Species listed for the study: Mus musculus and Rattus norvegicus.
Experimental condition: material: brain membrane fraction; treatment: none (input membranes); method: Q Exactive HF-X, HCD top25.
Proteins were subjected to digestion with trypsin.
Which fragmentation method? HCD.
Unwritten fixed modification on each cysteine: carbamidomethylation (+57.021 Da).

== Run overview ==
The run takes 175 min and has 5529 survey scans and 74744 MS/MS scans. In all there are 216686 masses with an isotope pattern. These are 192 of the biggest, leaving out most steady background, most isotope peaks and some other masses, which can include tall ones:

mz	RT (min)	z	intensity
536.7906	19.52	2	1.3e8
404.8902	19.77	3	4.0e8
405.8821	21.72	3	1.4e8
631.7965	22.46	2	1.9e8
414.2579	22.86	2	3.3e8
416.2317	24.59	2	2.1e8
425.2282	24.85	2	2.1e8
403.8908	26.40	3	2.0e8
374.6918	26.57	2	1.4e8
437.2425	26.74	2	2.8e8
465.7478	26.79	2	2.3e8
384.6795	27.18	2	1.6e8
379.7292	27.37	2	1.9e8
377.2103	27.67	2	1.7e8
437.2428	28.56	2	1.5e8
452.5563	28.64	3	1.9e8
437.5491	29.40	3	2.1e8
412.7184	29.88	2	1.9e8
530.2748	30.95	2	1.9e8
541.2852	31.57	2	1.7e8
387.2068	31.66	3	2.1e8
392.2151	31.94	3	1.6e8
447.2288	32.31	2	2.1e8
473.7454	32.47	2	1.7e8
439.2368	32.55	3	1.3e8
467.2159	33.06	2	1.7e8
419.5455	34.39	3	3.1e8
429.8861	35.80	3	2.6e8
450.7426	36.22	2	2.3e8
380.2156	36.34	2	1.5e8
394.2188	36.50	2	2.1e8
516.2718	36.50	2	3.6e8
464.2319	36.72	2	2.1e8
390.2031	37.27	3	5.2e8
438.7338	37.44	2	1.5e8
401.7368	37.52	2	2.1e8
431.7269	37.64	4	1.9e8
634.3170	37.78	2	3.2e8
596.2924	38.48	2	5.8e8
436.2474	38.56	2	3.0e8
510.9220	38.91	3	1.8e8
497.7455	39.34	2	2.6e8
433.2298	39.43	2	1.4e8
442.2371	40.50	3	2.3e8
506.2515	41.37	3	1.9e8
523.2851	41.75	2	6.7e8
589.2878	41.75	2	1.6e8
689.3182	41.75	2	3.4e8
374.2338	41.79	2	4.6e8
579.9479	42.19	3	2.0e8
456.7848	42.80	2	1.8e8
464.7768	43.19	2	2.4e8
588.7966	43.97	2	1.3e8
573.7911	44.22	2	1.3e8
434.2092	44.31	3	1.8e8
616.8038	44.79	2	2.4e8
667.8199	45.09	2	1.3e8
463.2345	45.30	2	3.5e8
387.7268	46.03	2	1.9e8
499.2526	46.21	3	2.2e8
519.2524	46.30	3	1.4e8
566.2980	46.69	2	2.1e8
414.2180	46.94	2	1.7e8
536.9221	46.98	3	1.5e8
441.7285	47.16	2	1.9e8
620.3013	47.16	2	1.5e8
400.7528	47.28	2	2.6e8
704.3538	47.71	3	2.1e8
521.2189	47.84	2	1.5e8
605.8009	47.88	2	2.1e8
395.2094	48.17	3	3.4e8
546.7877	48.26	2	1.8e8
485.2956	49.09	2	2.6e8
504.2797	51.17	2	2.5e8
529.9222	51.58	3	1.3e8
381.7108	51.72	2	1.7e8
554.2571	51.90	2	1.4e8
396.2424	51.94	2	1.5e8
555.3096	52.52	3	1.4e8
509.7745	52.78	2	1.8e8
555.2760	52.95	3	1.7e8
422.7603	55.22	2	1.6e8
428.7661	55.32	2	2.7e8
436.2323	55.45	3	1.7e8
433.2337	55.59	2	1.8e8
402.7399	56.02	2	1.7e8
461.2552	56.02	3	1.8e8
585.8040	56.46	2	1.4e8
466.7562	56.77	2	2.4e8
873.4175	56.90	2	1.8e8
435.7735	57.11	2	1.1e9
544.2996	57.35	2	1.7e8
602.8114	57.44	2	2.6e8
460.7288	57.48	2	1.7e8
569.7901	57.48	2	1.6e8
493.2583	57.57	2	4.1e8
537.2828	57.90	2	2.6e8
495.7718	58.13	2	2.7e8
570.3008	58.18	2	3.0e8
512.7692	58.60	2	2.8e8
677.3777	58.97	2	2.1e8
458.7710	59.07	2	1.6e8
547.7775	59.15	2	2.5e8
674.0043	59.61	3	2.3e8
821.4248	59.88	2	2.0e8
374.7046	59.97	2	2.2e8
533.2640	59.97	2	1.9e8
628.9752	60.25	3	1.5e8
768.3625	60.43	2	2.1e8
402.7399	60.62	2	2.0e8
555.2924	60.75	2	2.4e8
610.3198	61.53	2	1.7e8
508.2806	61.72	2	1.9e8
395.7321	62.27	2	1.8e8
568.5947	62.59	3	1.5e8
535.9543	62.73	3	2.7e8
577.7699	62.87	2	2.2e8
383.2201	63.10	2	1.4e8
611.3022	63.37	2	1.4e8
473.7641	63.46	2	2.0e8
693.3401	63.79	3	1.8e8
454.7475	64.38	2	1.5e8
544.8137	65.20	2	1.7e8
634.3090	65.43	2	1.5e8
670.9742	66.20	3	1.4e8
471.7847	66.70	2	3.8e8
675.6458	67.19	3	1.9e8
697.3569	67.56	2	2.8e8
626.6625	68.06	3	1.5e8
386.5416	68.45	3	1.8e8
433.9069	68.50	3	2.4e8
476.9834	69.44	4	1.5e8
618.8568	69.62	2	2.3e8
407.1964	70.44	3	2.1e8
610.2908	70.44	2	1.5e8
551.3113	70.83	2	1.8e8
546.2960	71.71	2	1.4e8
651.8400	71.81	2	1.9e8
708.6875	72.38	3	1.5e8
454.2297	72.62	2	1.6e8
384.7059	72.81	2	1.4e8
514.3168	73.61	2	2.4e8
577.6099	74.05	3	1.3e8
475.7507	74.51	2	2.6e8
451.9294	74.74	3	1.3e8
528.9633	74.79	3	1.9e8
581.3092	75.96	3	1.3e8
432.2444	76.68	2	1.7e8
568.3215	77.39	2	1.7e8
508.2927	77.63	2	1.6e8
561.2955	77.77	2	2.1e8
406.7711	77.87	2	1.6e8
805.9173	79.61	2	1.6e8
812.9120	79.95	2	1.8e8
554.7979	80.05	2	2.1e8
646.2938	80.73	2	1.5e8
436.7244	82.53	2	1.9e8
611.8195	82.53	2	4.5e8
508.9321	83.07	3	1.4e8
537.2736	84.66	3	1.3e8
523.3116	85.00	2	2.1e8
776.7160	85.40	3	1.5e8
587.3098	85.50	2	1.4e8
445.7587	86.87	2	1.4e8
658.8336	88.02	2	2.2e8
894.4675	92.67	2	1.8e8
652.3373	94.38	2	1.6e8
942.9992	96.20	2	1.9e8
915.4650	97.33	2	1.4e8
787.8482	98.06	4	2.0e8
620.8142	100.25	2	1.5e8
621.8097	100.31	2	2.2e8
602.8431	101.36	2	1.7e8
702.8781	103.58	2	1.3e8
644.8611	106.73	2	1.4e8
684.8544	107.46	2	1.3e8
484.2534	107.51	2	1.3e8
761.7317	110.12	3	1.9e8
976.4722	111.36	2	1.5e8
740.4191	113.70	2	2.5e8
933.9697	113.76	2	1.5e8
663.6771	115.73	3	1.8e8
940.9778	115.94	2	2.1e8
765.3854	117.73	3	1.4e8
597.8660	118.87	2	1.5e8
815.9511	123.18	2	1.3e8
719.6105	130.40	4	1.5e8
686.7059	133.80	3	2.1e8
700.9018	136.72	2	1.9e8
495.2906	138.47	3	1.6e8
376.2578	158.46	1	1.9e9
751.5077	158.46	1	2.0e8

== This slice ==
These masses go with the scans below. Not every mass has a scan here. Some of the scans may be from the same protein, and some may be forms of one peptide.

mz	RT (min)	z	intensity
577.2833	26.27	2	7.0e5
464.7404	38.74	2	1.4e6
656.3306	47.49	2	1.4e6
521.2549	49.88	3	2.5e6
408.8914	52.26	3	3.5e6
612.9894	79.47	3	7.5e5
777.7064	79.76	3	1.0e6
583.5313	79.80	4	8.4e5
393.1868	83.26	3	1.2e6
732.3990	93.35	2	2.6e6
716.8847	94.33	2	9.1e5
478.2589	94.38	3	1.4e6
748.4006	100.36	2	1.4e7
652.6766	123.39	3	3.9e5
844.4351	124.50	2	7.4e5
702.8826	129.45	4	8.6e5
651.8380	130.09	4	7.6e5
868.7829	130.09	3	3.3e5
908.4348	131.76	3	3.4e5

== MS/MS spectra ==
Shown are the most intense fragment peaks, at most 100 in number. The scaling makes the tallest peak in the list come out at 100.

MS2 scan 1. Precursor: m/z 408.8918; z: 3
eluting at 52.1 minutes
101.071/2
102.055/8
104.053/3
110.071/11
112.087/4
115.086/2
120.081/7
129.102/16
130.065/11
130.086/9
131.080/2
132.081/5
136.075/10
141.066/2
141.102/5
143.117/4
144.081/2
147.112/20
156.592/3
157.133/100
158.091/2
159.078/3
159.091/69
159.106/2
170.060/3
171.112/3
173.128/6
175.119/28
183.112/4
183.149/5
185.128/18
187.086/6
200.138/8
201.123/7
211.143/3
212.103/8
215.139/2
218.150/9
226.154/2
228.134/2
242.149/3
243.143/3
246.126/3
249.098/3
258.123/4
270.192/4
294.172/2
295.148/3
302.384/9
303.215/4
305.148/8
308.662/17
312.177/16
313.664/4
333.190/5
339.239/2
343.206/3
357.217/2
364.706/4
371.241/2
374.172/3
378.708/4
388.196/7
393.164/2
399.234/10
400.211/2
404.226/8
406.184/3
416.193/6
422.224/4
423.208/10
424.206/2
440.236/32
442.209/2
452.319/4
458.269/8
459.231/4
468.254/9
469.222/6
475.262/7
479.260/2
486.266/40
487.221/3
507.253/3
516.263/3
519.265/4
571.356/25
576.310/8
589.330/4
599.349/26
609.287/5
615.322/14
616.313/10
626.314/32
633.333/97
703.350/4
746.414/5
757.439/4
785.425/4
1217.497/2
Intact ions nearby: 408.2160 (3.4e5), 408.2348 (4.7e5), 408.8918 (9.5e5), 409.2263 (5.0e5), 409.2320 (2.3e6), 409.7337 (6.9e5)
Best hit: RLESIWQHR - 0.99
What each peak is: 175.12 y1; 312.18 y2; 156.59 y2(2+); 440.24 y3; 626.31 y4; 313.66 y4(2+); 270.19 b2; 399.23 b3; 486.27 b4; 599.35 b5; 785.43 b6; 158.09 y1-NH3; 294.17 y2-H2O; 295.15 y2-NH3; 422.22 y3-H2O; 423.21 y3-NH3; 609.29 y4-NH3; 305.15 y4-NH3(2+); 468.25 b4-H2O; 371.24 a3; 458.27 a4; 571.36 a5; 757.44 a6; 101.07 immonium Q; 102.06 immonium E; 110.07 immonium H; 112.09 immonium R-NH3; 159.09 immonium W; 424.21 y3-NH3 M+1
Probable co-eluting peptide: ALGTAWAK/2 at m/z 409.23, with 147.11 y1; 185.13 b2; 218.15 y2; 242.15 b3; 404.23 y3; 475.26 y4; 576.31 y5; 633.33 y6; 746.41 y7

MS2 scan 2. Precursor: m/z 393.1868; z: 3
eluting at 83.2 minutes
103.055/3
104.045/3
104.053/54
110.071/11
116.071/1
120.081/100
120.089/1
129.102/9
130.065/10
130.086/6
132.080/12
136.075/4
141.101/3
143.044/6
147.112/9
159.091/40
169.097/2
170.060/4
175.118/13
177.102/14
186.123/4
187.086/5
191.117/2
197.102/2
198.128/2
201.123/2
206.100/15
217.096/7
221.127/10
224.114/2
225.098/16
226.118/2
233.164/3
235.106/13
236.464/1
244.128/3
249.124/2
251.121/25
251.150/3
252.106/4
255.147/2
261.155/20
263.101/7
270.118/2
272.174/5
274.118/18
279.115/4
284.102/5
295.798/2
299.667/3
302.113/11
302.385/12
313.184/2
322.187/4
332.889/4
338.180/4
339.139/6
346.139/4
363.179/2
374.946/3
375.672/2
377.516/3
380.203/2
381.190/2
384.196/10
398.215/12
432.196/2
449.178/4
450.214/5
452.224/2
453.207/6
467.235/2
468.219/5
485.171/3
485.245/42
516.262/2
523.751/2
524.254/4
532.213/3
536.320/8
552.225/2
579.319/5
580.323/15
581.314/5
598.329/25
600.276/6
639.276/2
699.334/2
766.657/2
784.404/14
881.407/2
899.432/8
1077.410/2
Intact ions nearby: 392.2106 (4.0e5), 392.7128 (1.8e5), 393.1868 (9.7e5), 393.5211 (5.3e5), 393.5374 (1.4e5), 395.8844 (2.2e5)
Best hit: MFDWISHNK - 0.99
What each peak is: 147.11 y1; 261.16 y2; 398.22 y3; 485.25 y4; 598.33 y5; 299.67 y5(2+); 784.40 y6; 899.43 y7; 450.21 y7(2+); 523.75 y8(2+); 279.12 b2; 129.10 y1-H2O; 130.09 y1-NH3; 244.13 y2-NH3; 380.20 y3-H2O; 381.19 y3-NH3; 467.24 y4-H2O; 468.22 y4-NH3; 580.32 y5-H2O; 384.20 y6-NH3(2+); 251.12 a2; 197.10 int(SH-CO); 201.12 int(IS); 224.11 int(HN-CO); 225.10 int(SH); 235.11 int(FD-CO); 252.11 int(HN); 263.10 int(FD); 274.12 int(DW-CO); 302.11 int(DW); 338.18 int(ISH); 339.14 int(SHN); 449.18 int(FDW); 452.22 int(ISHN); 524.25 int(WISH); 104.05 immonium M; 110.07 immonium H; 120.08 immonium F; 159.09 immonium W

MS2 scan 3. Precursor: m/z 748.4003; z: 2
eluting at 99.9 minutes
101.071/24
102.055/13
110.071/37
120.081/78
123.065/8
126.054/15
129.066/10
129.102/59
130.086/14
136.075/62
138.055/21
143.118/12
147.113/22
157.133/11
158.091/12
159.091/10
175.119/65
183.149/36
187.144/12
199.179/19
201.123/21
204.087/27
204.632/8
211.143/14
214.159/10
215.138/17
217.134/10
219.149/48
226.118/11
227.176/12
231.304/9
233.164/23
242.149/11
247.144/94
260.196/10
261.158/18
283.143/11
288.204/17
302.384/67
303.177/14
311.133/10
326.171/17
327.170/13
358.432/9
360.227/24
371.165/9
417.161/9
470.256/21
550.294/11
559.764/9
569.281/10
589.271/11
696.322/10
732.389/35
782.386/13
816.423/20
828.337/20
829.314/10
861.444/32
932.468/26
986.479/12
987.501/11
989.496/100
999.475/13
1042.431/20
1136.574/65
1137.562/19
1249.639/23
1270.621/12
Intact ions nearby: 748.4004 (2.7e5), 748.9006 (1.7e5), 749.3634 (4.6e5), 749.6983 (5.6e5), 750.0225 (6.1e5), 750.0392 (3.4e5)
Best hit: VFLFGAETSQIQR - 0.99
What each peak is: 175.12 y1; 303.18 y2; 732.39 y6; 861.44 y7; 932.47 y8; 989.50 y9; 1136.57 y10; 1249.64 y11; 247.14 b2; 360.23 b3; 158.09 y1-NH3; 219.15 a2; 101.07 immonium Q; 102.06 immonium E; 120.08 immonium F; 1137.56 y10 M+1

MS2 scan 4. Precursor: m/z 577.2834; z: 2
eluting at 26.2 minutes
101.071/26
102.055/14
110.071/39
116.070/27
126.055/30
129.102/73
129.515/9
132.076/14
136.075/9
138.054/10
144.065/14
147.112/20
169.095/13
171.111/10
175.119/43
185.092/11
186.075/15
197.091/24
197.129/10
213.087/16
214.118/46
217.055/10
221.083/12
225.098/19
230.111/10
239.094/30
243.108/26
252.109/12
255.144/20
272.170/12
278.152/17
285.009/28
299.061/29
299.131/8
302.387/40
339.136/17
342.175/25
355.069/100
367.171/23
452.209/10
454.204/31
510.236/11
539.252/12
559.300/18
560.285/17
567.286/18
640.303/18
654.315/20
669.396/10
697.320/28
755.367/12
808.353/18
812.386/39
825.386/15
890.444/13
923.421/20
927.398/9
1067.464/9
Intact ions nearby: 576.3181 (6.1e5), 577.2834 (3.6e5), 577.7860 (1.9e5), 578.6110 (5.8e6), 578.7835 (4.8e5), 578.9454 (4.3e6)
Best hit: VNQGTSLSHNP - 0.99
What each peak is: 116.07 y1; 230.11 y2; 367.17 y3; 454.20 y4; 567.29 y5; 654.32 y6; 755.37 y7; 812.39 y8; 214.12 b2; 342.18 b3; 213.09 y2-NH3; 923.42 y9-NH3; 197.09 b2-NH3; 339.14 int(SHN); 101.07 immonium Q; 110.07 immonium H

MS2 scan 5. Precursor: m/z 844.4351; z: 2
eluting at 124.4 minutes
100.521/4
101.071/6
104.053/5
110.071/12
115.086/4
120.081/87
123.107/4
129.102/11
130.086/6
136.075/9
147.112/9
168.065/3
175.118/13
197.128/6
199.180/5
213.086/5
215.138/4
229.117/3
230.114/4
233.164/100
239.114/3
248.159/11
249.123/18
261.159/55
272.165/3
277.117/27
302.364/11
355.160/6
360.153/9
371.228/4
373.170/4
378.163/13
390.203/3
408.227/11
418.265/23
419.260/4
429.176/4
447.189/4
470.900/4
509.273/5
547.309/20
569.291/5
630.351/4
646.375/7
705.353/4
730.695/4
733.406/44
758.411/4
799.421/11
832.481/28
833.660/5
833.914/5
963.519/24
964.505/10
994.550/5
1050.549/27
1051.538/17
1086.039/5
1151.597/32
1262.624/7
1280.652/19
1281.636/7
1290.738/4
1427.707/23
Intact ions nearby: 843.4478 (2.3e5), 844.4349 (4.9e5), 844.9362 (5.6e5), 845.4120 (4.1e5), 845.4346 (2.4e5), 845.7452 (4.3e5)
Best hit: FIFETSMVSVEGLTK - 0.99
What each peak is: 147.11 y1; 248.16 y2; 418.27 y4; 547.31 y5; 646.38 y6; 733.41 y7; 832.48 y8; 963.52 y9; 1050.55 y10; 1151.60 y11; 1280.65 y12; 1427.71 y13; 261.16 b2; 408.23 b3; 129.10 y1-H2O; 130.09 y1-NH3; 1262.62 y12-H2O; 705.35 y13-H2O(2+); 233.16 a2; 197.13 int(LT-H2O); 215.14 int(LT); 229.12 int(VE); 249.12 int(FE-CO); 272.17 int(GLT); 277.12 int(FE); 360.15 int(FET-H2O); 373.17 int(SVEG); 378.16 int(FET); 390.20 int(IFE); 104.05 immonium M; 120.08 immonium F; 1051.54 y10 M+1; 1281.64 y12 M+1

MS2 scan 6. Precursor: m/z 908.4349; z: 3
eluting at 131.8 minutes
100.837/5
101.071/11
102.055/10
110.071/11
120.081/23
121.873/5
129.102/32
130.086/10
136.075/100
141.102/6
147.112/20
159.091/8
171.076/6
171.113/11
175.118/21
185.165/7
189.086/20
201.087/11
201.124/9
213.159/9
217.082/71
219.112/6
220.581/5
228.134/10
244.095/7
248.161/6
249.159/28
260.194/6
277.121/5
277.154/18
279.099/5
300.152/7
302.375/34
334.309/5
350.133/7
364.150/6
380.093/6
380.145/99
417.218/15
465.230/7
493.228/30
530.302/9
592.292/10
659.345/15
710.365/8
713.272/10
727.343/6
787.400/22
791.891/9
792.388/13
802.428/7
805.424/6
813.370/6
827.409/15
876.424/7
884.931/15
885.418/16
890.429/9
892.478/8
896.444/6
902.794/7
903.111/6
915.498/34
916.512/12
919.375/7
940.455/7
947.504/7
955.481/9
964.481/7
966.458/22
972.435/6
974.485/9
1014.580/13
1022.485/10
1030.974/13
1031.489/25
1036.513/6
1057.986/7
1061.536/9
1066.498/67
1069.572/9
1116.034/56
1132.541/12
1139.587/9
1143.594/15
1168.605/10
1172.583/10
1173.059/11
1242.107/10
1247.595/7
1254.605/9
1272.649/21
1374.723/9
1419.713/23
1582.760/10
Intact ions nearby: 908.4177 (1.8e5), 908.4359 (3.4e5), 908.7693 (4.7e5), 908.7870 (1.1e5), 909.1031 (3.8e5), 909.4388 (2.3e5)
Best hit: SEYIVAEYDAYFEEVKQEINQR - 0.99
What each peak is: 175.12 y1; 417.22 y3; 530.30 y4; 659.35 y5; 787.40 y6; 915.50 y7; 1014.58 y8; 1143.59 y9; 1272.65 y10; 1419.71 y11; 710.37 y11(2+); 1582.76 y12; 791.89 y12(2+); 827.41 y13(2+); 884.93 y14(2+); 966.46 y15(2+); 1030.97 y16(2+); 1066.50 y17(2+); 1116.03 y18(2+); 1172.58 y19(2+); 217.08 b2; 380.15 b3; 493.23 b4; 592.29 b5; 792.39 b7; 876.42 y14-NH3(2+); 1022.49 y16-NH3(2+); 1057.99 y17-NH3(2+); 189.09 a2; 465.23 a4; 171.11 int(VA); 185.17 int(IV-CO); 201.09 int(AE); 213.16 int(IV); 228.13 int(IN); 249.16 int(YI-CO); 277.12 int(FE); 277.15 int(YI); 279.10 int(YD); 300.15 int(VAE); 350.13 int(YDA); 364.15 int(AEY); 101.07 immonium Q; 102.06 immonium E; 120.08 immonium F; 136.08 immonium Y; 885.42 y14(2+) M+1; 916.51 y7 M+1; 1031.49 y16(2+) M+1

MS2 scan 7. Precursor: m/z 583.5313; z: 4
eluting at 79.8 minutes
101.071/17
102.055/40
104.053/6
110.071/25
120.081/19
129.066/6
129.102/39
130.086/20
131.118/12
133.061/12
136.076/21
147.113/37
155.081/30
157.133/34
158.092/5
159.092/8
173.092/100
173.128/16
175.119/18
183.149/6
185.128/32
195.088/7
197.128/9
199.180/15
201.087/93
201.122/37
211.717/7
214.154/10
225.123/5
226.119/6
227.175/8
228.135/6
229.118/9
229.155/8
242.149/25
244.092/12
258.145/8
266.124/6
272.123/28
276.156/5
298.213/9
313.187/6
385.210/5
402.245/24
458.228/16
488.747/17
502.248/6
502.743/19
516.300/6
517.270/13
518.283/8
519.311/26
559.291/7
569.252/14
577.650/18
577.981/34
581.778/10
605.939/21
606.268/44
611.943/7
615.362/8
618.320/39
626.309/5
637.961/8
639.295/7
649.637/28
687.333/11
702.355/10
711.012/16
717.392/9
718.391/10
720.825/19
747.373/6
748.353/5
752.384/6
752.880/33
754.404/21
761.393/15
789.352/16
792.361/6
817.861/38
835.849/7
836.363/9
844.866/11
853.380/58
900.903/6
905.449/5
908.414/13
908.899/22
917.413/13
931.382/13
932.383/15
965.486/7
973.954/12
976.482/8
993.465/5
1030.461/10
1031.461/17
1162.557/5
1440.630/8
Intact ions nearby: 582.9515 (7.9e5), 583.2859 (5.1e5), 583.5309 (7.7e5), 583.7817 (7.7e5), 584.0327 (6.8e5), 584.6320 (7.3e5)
Best hit: AEALLQAGHYDADAIRECAEK - 0.99
What each peak is: 147.11 y1; 276.16 y2; 792.36 y6; 905.45 y7; 976.48 y8; 488.75 y8(2+); 1162.56 y10; 581.78 y10(2+); 639.30 y11(2+); 1440.63 y12; 720.83 y12(2+); 789.35 y13(2+); 817.86 y14(2+); 853.38 y15(2+); 569.25 y15(3+); 917.41 y16(2+); 611.94 y16(3+); 973.95 y17(2+); 649.64 y17(3+); 687.33 y18(3+); 711.01 y19(3+); 201.09 b2; 272.12 b3; 385.21 b4; 754.40 b8; 129.10 y1-H2O; 130.09 y1-NH3; 258.15 y2-H2O; 844.87 y15-NH3(2+); 908.41 y16-H2O(2+); 908.90 y16-NH3(2+); 173.09 a2; 129.07 int(AG); 157.13 int(AL-CO); 185.13 int(AL); 195.09 int(GH); 199.18 int(LL-CO); 214.15 int(LQ-CO); 227.18 int(LL); 242.15 int(LQ); 266.12 int(AGH); 298.21 int(ALL); 313.19 int(LQA); 101.07 immonium Q; 102.06 immonium E; 110.07 immonium H; 136.08 immonium Y

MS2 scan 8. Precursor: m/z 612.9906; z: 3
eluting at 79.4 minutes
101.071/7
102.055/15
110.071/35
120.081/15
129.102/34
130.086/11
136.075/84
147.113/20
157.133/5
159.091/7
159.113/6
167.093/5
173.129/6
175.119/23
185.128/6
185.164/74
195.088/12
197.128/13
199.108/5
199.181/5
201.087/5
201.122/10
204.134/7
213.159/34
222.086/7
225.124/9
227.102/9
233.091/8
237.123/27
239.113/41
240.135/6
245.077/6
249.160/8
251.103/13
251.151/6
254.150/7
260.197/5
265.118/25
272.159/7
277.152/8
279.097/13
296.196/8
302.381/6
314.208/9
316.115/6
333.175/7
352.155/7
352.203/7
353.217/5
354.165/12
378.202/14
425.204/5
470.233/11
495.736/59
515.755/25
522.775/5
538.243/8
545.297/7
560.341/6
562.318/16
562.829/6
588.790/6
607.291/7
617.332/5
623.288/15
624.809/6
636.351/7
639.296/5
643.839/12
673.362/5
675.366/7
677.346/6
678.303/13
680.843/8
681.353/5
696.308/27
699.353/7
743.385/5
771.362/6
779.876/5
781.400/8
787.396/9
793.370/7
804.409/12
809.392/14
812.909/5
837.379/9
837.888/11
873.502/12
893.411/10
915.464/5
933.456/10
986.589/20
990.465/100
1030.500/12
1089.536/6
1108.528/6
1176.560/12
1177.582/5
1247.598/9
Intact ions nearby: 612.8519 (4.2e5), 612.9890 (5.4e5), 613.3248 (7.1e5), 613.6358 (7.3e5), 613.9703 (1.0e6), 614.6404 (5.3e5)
Best hit: LVTYLASVPSEDVCKR - 0.99
What each peak is: 175.12 y1; 562.32 y4; 677.35 y5; 893.41 y7; 990.47 y8; 495.74 y8(2+); 1089.54 y9; 1176.56 y10; 588.79 y10(2+); 1247.60 y11; 680.84 y12(2+); 812.91 y14(2+); 213.16 b2; 314.21 b3; 545.30 y4-NH3; 804.41 y14-NH3(2+); 296.20 b3-H2O; 185.16 a2; 254.15 int(LAS-H2O); 272.16 int(LAS); 378.20 int(TYL); 102.06 immonium E; 136.08 immonium Y; 681.35 y12(2+) M+1; 1177.58 y10 M+1

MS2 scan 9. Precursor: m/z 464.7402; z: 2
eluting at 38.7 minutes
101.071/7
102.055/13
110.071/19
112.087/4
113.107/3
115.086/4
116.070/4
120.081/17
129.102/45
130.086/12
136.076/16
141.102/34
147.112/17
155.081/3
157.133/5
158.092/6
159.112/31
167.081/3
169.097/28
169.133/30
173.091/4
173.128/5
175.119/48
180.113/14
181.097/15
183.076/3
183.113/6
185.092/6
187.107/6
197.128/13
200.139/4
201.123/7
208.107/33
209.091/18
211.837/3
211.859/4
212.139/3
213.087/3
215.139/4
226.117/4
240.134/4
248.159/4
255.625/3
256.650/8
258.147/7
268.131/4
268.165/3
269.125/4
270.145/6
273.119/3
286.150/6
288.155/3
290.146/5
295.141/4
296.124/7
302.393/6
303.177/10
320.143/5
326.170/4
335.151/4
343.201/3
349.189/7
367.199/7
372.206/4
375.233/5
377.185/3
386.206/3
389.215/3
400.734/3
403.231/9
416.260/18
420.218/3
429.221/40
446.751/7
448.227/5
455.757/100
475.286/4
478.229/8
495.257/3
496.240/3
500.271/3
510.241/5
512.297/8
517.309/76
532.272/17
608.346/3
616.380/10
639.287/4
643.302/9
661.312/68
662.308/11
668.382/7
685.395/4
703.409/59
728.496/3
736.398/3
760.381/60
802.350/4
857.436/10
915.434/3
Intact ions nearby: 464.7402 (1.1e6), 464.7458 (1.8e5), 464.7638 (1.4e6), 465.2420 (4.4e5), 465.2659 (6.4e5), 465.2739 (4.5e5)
Best hit: APVEELDR - 0.99
What each peak is: 175.12 y1; 290.15 y2; 403.23 y3; 532.27 y4; 661.31 y5; 760.38 y6; 857.44 y7; 429.22 y7(2+); 169.10 b2; 268.17 b3; 158.09 y1-NH3; 273.12 y2-NH3; 386.21 y3-NH3; 643.30 y5-H2O; 420.22 y7-H2O(2+); 141.10 a2; 326.17 int(PVE); 102.06 immonium E; 112.09 immonium R-NH3; 662.31 y5 M+1
Probable co-eluting peptide: TRHDEYLEVTK/3 at m/z 464.24, with 147.11 y1; 248.16 y2; 510.24 b4; 639.29 b5; 802.35 b6; 915.43 b7

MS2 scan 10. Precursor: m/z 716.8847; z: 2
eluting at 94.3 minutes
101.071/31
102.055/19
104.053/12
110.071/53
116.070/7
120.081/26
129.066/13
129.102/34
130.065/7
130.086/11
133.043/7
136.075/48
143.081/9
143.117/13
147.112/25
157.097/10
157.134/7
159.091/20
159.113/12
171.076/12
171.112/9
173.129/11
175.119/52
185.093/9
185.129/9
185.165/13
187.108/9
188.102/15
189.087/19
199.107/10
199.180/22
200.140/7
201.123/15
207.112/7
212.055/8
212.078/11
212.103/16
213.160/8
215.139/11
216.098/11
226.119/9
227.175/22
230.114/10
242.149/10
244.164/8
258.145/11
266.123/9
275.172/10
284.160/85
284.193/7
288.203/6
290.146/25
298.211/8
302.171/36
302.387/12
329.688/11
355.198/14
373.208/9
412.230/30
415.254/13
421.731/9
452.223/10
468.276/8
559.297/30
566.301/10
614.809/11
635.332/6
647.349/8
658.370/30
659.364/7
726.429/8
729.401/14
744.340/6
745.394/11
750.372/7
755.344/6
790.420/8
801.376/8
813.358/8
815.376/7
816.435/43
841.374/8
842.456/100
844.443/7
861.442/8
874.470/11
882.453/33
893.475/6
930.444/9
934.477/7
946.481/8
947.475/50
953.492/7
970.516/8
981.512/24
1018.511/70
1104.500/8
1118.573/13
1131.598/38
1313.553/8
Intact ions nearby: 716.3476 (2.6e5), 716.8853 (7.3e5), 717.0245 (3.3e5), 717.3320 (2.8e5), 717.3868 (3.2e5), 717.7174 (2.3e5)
Best hit: STILAMSAVFHQK - 0.99
What each peak is: 147.11 y1; 275.17 y2; 412.23 y3; 559.30 y4; 658.37 y5; 729.40 y6; 816.44 y7; 947.48 y8; 1018.51 y9; 1131.60 y10; 566.30 y10(2+); 189.09 b2; 302.17 b3; 415.25 b4; 874.47 b9; 129.10 y1-H2O; 130.09 y1-NH3; 258.15 y2-NH3; 930.44 y8-NH3; 171.08 b2-H2O; 284.16 b3-H2O; 468.28 b5-H2O; 298.21 int(ILA); 101.07 immonium Q; 104.05 immonium M; 110.07 immonium H; 120.08 immonium F; 659.36 y5 M+1

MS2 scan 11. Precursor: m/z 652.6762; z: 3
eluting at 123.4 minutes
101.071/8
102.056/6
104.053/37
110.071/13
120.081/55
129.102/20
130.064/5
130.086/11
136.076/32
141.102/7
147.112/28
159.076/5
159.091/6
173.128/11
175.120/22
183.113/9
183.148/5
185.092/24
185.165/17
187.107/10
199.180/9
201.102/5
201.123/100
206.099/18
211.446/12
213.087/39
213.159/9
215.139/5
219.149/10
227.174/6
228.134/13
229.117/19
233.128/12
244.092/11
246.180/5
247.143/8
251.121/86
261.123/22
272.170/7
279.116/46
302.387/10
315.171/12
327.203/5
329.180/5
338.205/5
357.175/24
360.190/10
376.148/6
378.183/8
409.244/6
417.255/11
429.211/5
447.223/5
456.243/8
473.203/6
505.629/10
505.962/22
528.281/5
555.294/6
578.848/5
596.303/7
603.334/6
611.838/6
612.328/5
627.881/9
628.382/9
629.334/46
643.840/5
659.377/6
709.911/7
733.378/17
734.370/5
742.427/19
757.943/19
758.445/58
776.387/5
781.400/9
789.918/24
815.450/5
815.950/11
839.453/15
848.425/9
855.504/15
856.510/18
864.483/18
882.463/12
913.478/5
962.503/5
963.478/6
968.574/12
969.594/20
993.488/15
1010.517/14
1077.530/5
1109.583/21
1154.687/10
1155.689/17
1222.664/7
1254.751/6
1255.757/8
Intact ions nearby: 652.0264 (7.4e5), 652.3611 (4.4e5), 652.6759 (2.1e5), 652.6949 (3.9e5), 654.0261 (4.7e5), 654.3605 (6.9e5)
Best hit: MFVLNELVQTEKDYVK - 0.99
What each peak is: 147.11 y1; 246.18 y2; 409.24 y3; 781.40 y6; 882.46 y7; 1010.52 y8; 1109.58 y9; 555.29 y9(2+); 1222.66 y10; 611.84 y10(2+); 733.38 y12(2+); 789.92 y13(2+); 839.45 y14(2+); 279.12 b2; 378.18 b3; 129.10 y1-H2O; 130.09 y1-NH3; 993.49 y8-NH3; 251.12 a2; 327.20 int(VLN); 329.18 int(VQT); 357.18 int(LNE); 456.24 int(VLNE); 101.07 immonium Q; 102.06 immonium E; 104.05 immonium M; 120.08 immonium F; 136.08 immonium Y
Probable co-eluting peptide: DLPDPYVSVLLLPDKNR/3 at m/z 652.03, with 175.12 y1; 229.12 b2; 417.26 y3; 629.33 y5; 742.43 y6; 855.50 y7; 968.57 y8; 1154.69 y10

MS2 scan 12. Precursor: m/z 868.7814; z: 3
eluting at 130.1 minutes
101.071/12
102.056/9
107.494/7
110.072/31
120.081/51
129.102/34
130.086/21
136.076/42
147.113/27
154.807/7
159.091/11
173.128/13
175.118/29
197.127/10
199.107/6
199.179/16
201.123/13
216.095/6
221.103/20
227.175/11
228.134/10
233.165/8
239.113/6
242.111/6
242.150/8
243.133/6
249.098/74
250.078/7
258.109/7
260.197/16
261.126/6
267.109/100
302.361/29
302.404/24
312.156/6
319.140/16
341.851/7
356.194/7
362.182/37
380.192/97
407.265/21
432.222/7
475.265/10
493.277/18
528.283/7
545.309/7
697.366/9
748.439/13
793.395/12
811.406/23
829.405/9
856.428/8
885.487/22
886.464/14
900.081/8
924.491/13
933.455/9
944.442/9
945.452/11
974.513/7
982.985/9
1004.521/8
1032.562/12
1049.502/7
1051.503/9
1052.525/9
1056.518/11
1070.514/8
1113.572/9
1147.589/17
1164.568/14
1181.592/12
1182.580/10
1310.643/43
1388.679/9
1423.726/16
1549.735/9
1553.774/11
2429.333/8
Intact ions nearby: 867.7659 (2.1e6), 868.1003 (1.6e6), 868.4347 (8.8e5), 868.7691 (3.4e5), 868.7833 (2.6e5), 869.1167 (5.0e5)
Best hit: EHIIFGNIQEIYDFHNNIFLK - 0.99
What each peak is: 147.11 y1; 260.20 y2; 407.27 y3; 748.44 y6; 885.49 y7; 1032.56 y8; 1147.59 y9; 1310.64 y10; 1423.73 y11; 982.99 y16(2+); 1056.52 y17(2+); 267.11 b2; 380.19 b3; 493.28 b4; 697.37 b6; 811.41 b7; 924.49 b8; 1181.59 b10; 129.10 y1-H2O; 130.09 y1-NH3; 249.10 b2-H2O; 362.18 b3-H2O; 475.27 b4-H2O; 793.40 b7-H2O; 1164.57 b10-NH3; 102.06 a1; 239.11 a2; 199.18 int(II-CO); 227.18 int(II); 228.13 int(NI); 242.15 int(IQ); 243.13 int(EI); 258.11 int(QE); 319.14 int(FGN); 356.19 int(NIQ); 432.22 int(IFGN); 101.07 immonium Q; 110.07 immonium H; 120.08 immonium F; 136.08 immonium Y; 1182.58 b10 M+1

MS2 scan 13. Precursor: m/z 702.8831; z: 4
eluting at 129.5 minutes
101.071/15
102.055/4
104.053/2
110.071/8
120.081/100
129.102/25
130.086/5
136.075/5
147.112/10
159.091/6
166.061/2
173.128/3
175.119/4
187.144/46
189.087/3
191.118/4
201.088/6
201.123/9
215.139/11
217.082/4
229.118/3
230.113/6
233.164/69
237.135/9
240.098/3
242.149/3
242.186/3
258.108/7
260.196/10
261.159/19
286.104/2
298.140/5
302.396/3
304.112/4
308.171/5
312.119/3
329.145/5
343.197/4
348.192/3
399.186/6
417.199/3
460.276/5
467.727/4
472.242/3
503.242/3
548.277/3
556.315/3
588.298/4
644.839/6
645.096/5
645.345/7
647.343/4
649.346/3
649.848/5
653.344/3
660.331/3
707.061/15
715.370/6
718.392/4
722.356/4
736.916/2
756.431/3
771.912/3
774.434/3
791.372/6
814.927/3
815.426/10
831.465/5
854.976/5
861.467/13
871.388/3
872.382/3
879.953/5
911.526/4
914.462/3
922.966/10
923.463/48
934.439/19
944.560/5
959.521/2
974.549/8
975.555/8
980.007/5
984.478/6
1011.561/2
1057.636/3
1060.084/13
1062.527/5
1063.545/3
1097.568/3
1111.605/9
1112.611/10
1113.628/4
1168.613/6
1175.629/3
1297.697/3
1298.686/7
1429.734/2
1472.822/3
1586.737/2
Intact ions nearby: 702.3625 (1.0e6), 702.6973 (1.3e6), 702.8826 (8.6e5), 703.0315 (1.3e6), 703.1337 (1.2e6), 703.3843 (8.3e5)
Best hit: TLQEAFPAEIHVALIIKPDNFWQK - 0.99
What each peak is: 147.11 y1; 722.36 y5; 934.44 y7; 467.73 y7(2+); 1062.53 y8; 1175.63 y9; 1472.82 y12; 736.92 y12(2+); 854.98 y14(2+); 911.53 y15(2+); 1011.56 y17(2+); 1060.08 y18(2+); 707.06 y18(3+); 1297.70 y22(2+); 649.35 y22(4+); 215.14 b2; 343.20 b3; 472.24 b4; 129.10 y1-H2O; 130.09 y1-NH3; 660.33 b12-NH3(2+); 187.14 a2; 298.14 int(PAE); 308.17 int(HVA); 329.15 int(QEA); 548.28 int(PAEIH); 647.34 int(PAEIHV); 101.07 immonium Q; 102.06 immonium E; 110.07 immonium H; 120.08 immonium F; 159.09 immonium W; 1063.55 y8 M+1
Probable co-eluting peptide: FLSESLMWHISSQVAELK/3 at m/z 702.36, with 260.20 y2; 261.16 b2; 348.19 b3; 460.28 y4; 774.43 y7; 861.47 y8; 974.55 y9; 1111.61 y10

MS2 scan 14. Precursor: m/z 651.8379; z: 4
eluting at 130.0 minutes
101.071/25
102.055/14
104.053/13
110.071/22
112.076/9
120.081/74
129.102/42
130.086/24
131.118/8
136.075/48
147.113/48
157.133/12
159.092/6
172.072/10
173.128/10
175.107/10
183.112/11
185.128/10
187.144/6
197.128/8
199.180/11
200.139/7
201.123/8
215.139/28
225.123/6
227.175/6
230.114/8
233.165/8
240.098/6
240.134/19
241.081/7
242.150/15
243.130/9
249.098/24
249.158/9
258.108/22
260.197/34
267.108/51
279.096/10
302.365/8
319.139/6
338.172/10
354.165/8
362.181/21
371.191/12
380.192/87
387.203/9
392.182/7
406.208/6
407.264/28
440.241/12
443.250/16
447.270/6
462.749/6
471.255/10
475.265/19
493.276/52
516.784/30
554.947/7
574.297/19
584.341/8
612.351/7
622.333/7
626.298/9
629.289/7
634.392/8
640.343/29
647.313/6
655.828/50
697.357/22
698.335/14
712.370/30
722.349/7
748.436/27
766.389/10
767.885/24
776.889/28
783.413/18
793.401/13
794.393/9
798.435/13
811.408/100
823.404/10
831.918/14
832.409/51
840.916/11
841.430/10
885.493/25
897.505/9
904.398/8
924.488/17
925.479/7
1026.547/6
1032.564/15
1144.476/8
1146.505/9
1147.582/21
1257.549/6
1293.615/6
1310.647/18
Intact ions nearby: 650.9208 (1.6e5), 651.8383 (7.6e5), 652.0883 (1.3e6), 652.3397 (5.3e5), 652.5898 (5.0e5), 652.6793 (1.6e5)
Same neutral mass as scan 12, at another charge and at about the same time. Shared peaks include scan 12's y1, y2, y3, y6, y7, y8, y9 and y10.
Best hit: EHIIFGNIQEIYDFHNNIFLK - 0.99
What each peak is: 147.11 y1; 260.20 y2; 407.26 y3; 634.39 y5; 748.44 y6; 885.49 y7; 443.25 y7(2+); 1032.56 y8; 516.78 y8(2+); 1147.58 y9; 574.30 y9(2+); 1310.65 y10; 655.83 y10(2+); 712.37 y11(2+); 776.89 y12(2+); 840.92 y13(2+); 267.11 b2; 380.19 b3; 493.28 b4; 640.34 b5; 811.41 b7; 406.21 b7(2+); 924.49 b8; 462.75 b8(2+); 129.10 y1-H2O; 130.09 y1-NH3; 1293.62 y10-NH3; 767.89 y12-H2O(2+); 831.92 y13-H2O(2+); 832.41 y13-NH3(2+); 249.10 b2-H2O; 362.18 b3-H2O; 622.33 b5-H2O; 793.40 b7-H2O; 102.06 a1; 612.35 a5; 783.41 a7; 172.07 int(GN); 199.18 int(II-CO); 215.14 int(EI-CO); 225.12 int(EI-H2O); 227.18 int(II); 230.11 int(QE-CO); 240.10 int(QE-H2O); 242.15 int(IQ); 243.13 int(EI); 258.11 int(QE); 279.10 int(YD); 319.14 int(FGN); 371.19 int(IQE); 392.18 int(IYD); 101.07 immonium Q; 110.07 immonium H; 120.08 immonium F; 136.08 immonium Y; 794.39 b7-H2O M+1; 841.43 y13(2+) M+1; 925.48 b8 M+1

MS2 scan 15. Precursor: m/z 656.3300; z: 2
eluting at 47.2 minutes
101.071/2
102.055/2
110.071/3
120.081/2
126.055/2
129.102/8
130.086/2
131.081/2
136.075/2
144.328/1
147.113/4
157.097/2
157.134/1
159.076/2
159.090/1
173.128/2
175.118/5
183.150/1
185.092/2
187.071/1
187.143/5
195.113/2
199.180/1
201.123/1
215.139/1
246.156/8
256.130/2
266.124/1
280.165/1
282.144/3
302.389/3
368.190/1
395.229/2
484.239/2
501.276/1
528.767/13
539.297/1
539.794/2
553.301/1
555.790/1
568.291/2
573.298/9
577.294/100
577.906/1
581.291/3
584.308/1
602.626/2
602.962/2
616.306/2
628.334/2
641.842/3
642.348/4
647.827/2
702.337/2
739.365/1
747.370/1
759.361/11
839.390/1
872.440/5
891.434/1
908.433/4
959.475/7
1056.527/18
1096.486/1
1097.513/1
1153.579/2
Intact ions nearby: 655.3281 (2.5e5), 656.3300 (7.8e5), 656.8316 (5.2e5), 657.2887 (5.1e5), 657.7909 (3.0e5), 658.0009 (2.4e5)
Best hit: SAPPSLGEPTEAR - 0.99
What each peak is: 175.12 y1; 246.16 y2; 573.30 y5; 702.34 y6; 759.36 y7; 872.44 y8; 959.48 y9; 1056.53 y10; 528.77 y10(2+); 1153.58 y11; 577.29 y11(2+); 159.08 b2; 256.13 b3; 553.30 b6; 739.37 b8; 568.29 y11-H2O(2+); 131.08 a2; 157.10 int(PS-CO); 173.13 int(SL-CO); 185.09 int(PS); 187.07 int(GE); 195.11 int(PP); 201.12 int(SL); 282.14 int(PPS); 395.23 int(PPSL); 484.24 int(PSLGE); 581.29 int(PPSLGE); 102.06 immonium E

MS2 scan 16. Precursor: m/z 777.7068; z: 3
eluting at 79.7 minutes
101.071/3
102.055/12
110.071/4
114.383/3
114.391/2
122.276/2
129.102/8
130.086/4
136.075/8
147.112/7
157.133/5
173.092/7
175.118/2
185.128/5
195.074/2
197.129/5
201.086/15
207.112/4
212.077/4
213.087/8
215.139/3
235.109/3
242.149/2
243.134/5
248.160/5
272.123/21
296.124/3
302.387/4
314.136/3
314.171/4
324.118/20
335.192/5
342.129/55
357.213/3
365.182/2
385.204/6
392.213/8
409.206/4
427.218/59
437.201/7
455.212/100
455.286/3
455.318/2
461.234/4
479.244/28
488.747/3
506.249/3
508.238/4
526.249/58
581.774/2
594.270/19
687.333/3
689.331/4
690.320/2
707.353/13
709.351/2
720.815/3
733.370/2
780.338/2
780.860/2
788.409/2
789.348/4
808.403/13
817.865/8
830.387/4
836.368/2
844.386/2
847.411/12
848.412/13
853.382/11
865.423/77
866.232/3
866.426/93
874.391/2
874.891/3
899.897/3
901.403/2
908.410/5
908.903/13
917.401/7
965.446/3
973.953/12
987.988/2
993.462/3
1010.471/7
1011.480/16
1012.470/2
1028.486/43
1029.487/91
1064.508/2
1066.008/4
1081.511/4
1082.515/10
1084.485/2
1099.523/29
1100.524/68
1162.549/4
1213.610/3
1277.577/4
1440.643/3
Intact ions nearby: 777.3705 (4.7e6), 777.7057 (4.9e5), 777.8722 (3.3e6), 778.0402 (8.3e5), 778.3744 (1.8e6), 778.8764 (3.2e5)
The same neutral mass as scan 7, at another charge and at about the same time. Shared peaks include scan 7's y12, y12(2+), y13(2+), y14(2+), y15(2+), y16(2+), y17(2+) and y18(3+).
Best hit: AEALLQAGHYDADAIRECAEK - 0.99
What each peak is: 147.11 y1; 488.75 y8(2+); 1162.55 y10; 581.77 y10(2+); 1277.58 y11; 1440.64 y12; 720.82 y12(2+); 789.35 y13(2+); 817.87 y14(2+); 853.38 y15(2+); 917.40 y16(2+); 973.95 y17(2+); 687.33 y18(3+); 1066.01 y19(2+); 201.09 b2; 272.12 b3; 385.20 b4; 848.41 b16(2+); 1028.49 b19(2+); 129.10 y1-H2O; 130.09 y1-NH3; 780.34 y13-H2O(2+); 844.39 y15-H2O(2+); 908.41 y16-H2O(2+); 908.90 y16-NH3(2+); 965.45 y17-NH3(2+); 1084.49 b20-NH3(2+); 173.09 a2; 357.21 a4; 101.07 immonium Q; 102.06 immonium E; 110.07 immonium H; 136.08 immonium Y

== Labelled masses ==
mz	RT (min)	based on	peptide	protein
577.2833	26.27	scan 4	VNQGTSLSHNP	Kalrn
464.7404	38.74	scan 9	APVEELDR	Kalrn
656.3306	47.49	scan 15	SAPPSLGEPTEAR	Kalrn
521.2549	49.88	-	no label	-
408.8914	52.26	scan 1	RLESIWQHR	Kalrn
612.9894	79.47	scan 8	LVTYLASVPSEDVCKR	Kalrn
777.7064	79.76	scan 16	AEALLQAGHYDADAIRECAEK	Kalrn
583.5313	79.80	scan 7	AEALLQAGHYDADAIRECAEK	Kalrn
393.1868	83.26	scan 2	MFDWISHNK	Kalrn
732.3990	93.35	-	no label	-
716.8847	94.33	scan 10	STILAMSAVFHQK	Kalrn
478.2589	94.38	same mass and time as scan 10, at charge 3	STILAMSAVFHQK	Kalrn
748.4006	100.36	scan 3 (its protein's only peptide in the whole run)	VFLFGAETSQIQR	Arap2 (rests on one peptide)
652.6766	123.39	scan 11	MFVLNELVQTEKDYVK	Kalrn
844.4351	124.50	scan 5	FIFETSMVSVEGLTK	Kalrn
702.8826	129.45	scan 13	TLQEAFPAEIHVALIIKPDNFWQK	Kalrn
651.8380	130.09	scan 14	EHIIFGNIQEIYDFHNNIFLK	Kalrn
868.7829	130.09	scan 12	EHIIFGNIQEIYDFHNNIFLK	Kalrn
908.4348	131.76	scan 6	SEYIVAEYDAYFEEVKQEINQR	Kalrn

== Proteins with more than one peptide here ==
- Scans 1, 2, 4, 5, 6, 7, 8, 9, 10, 11, 12, 13, 14, 15 and 16: 13 peptides of Kalirin (Kalrn, A2CG49). These scans cover residues 59-74, 96-119, 129-143, 222-229, 304-312, 393-405, 502-510, 692-704, 936-956, 1299-1319, 1902-1917, 1999-2020 and 2954-2964 of its 2964 residues.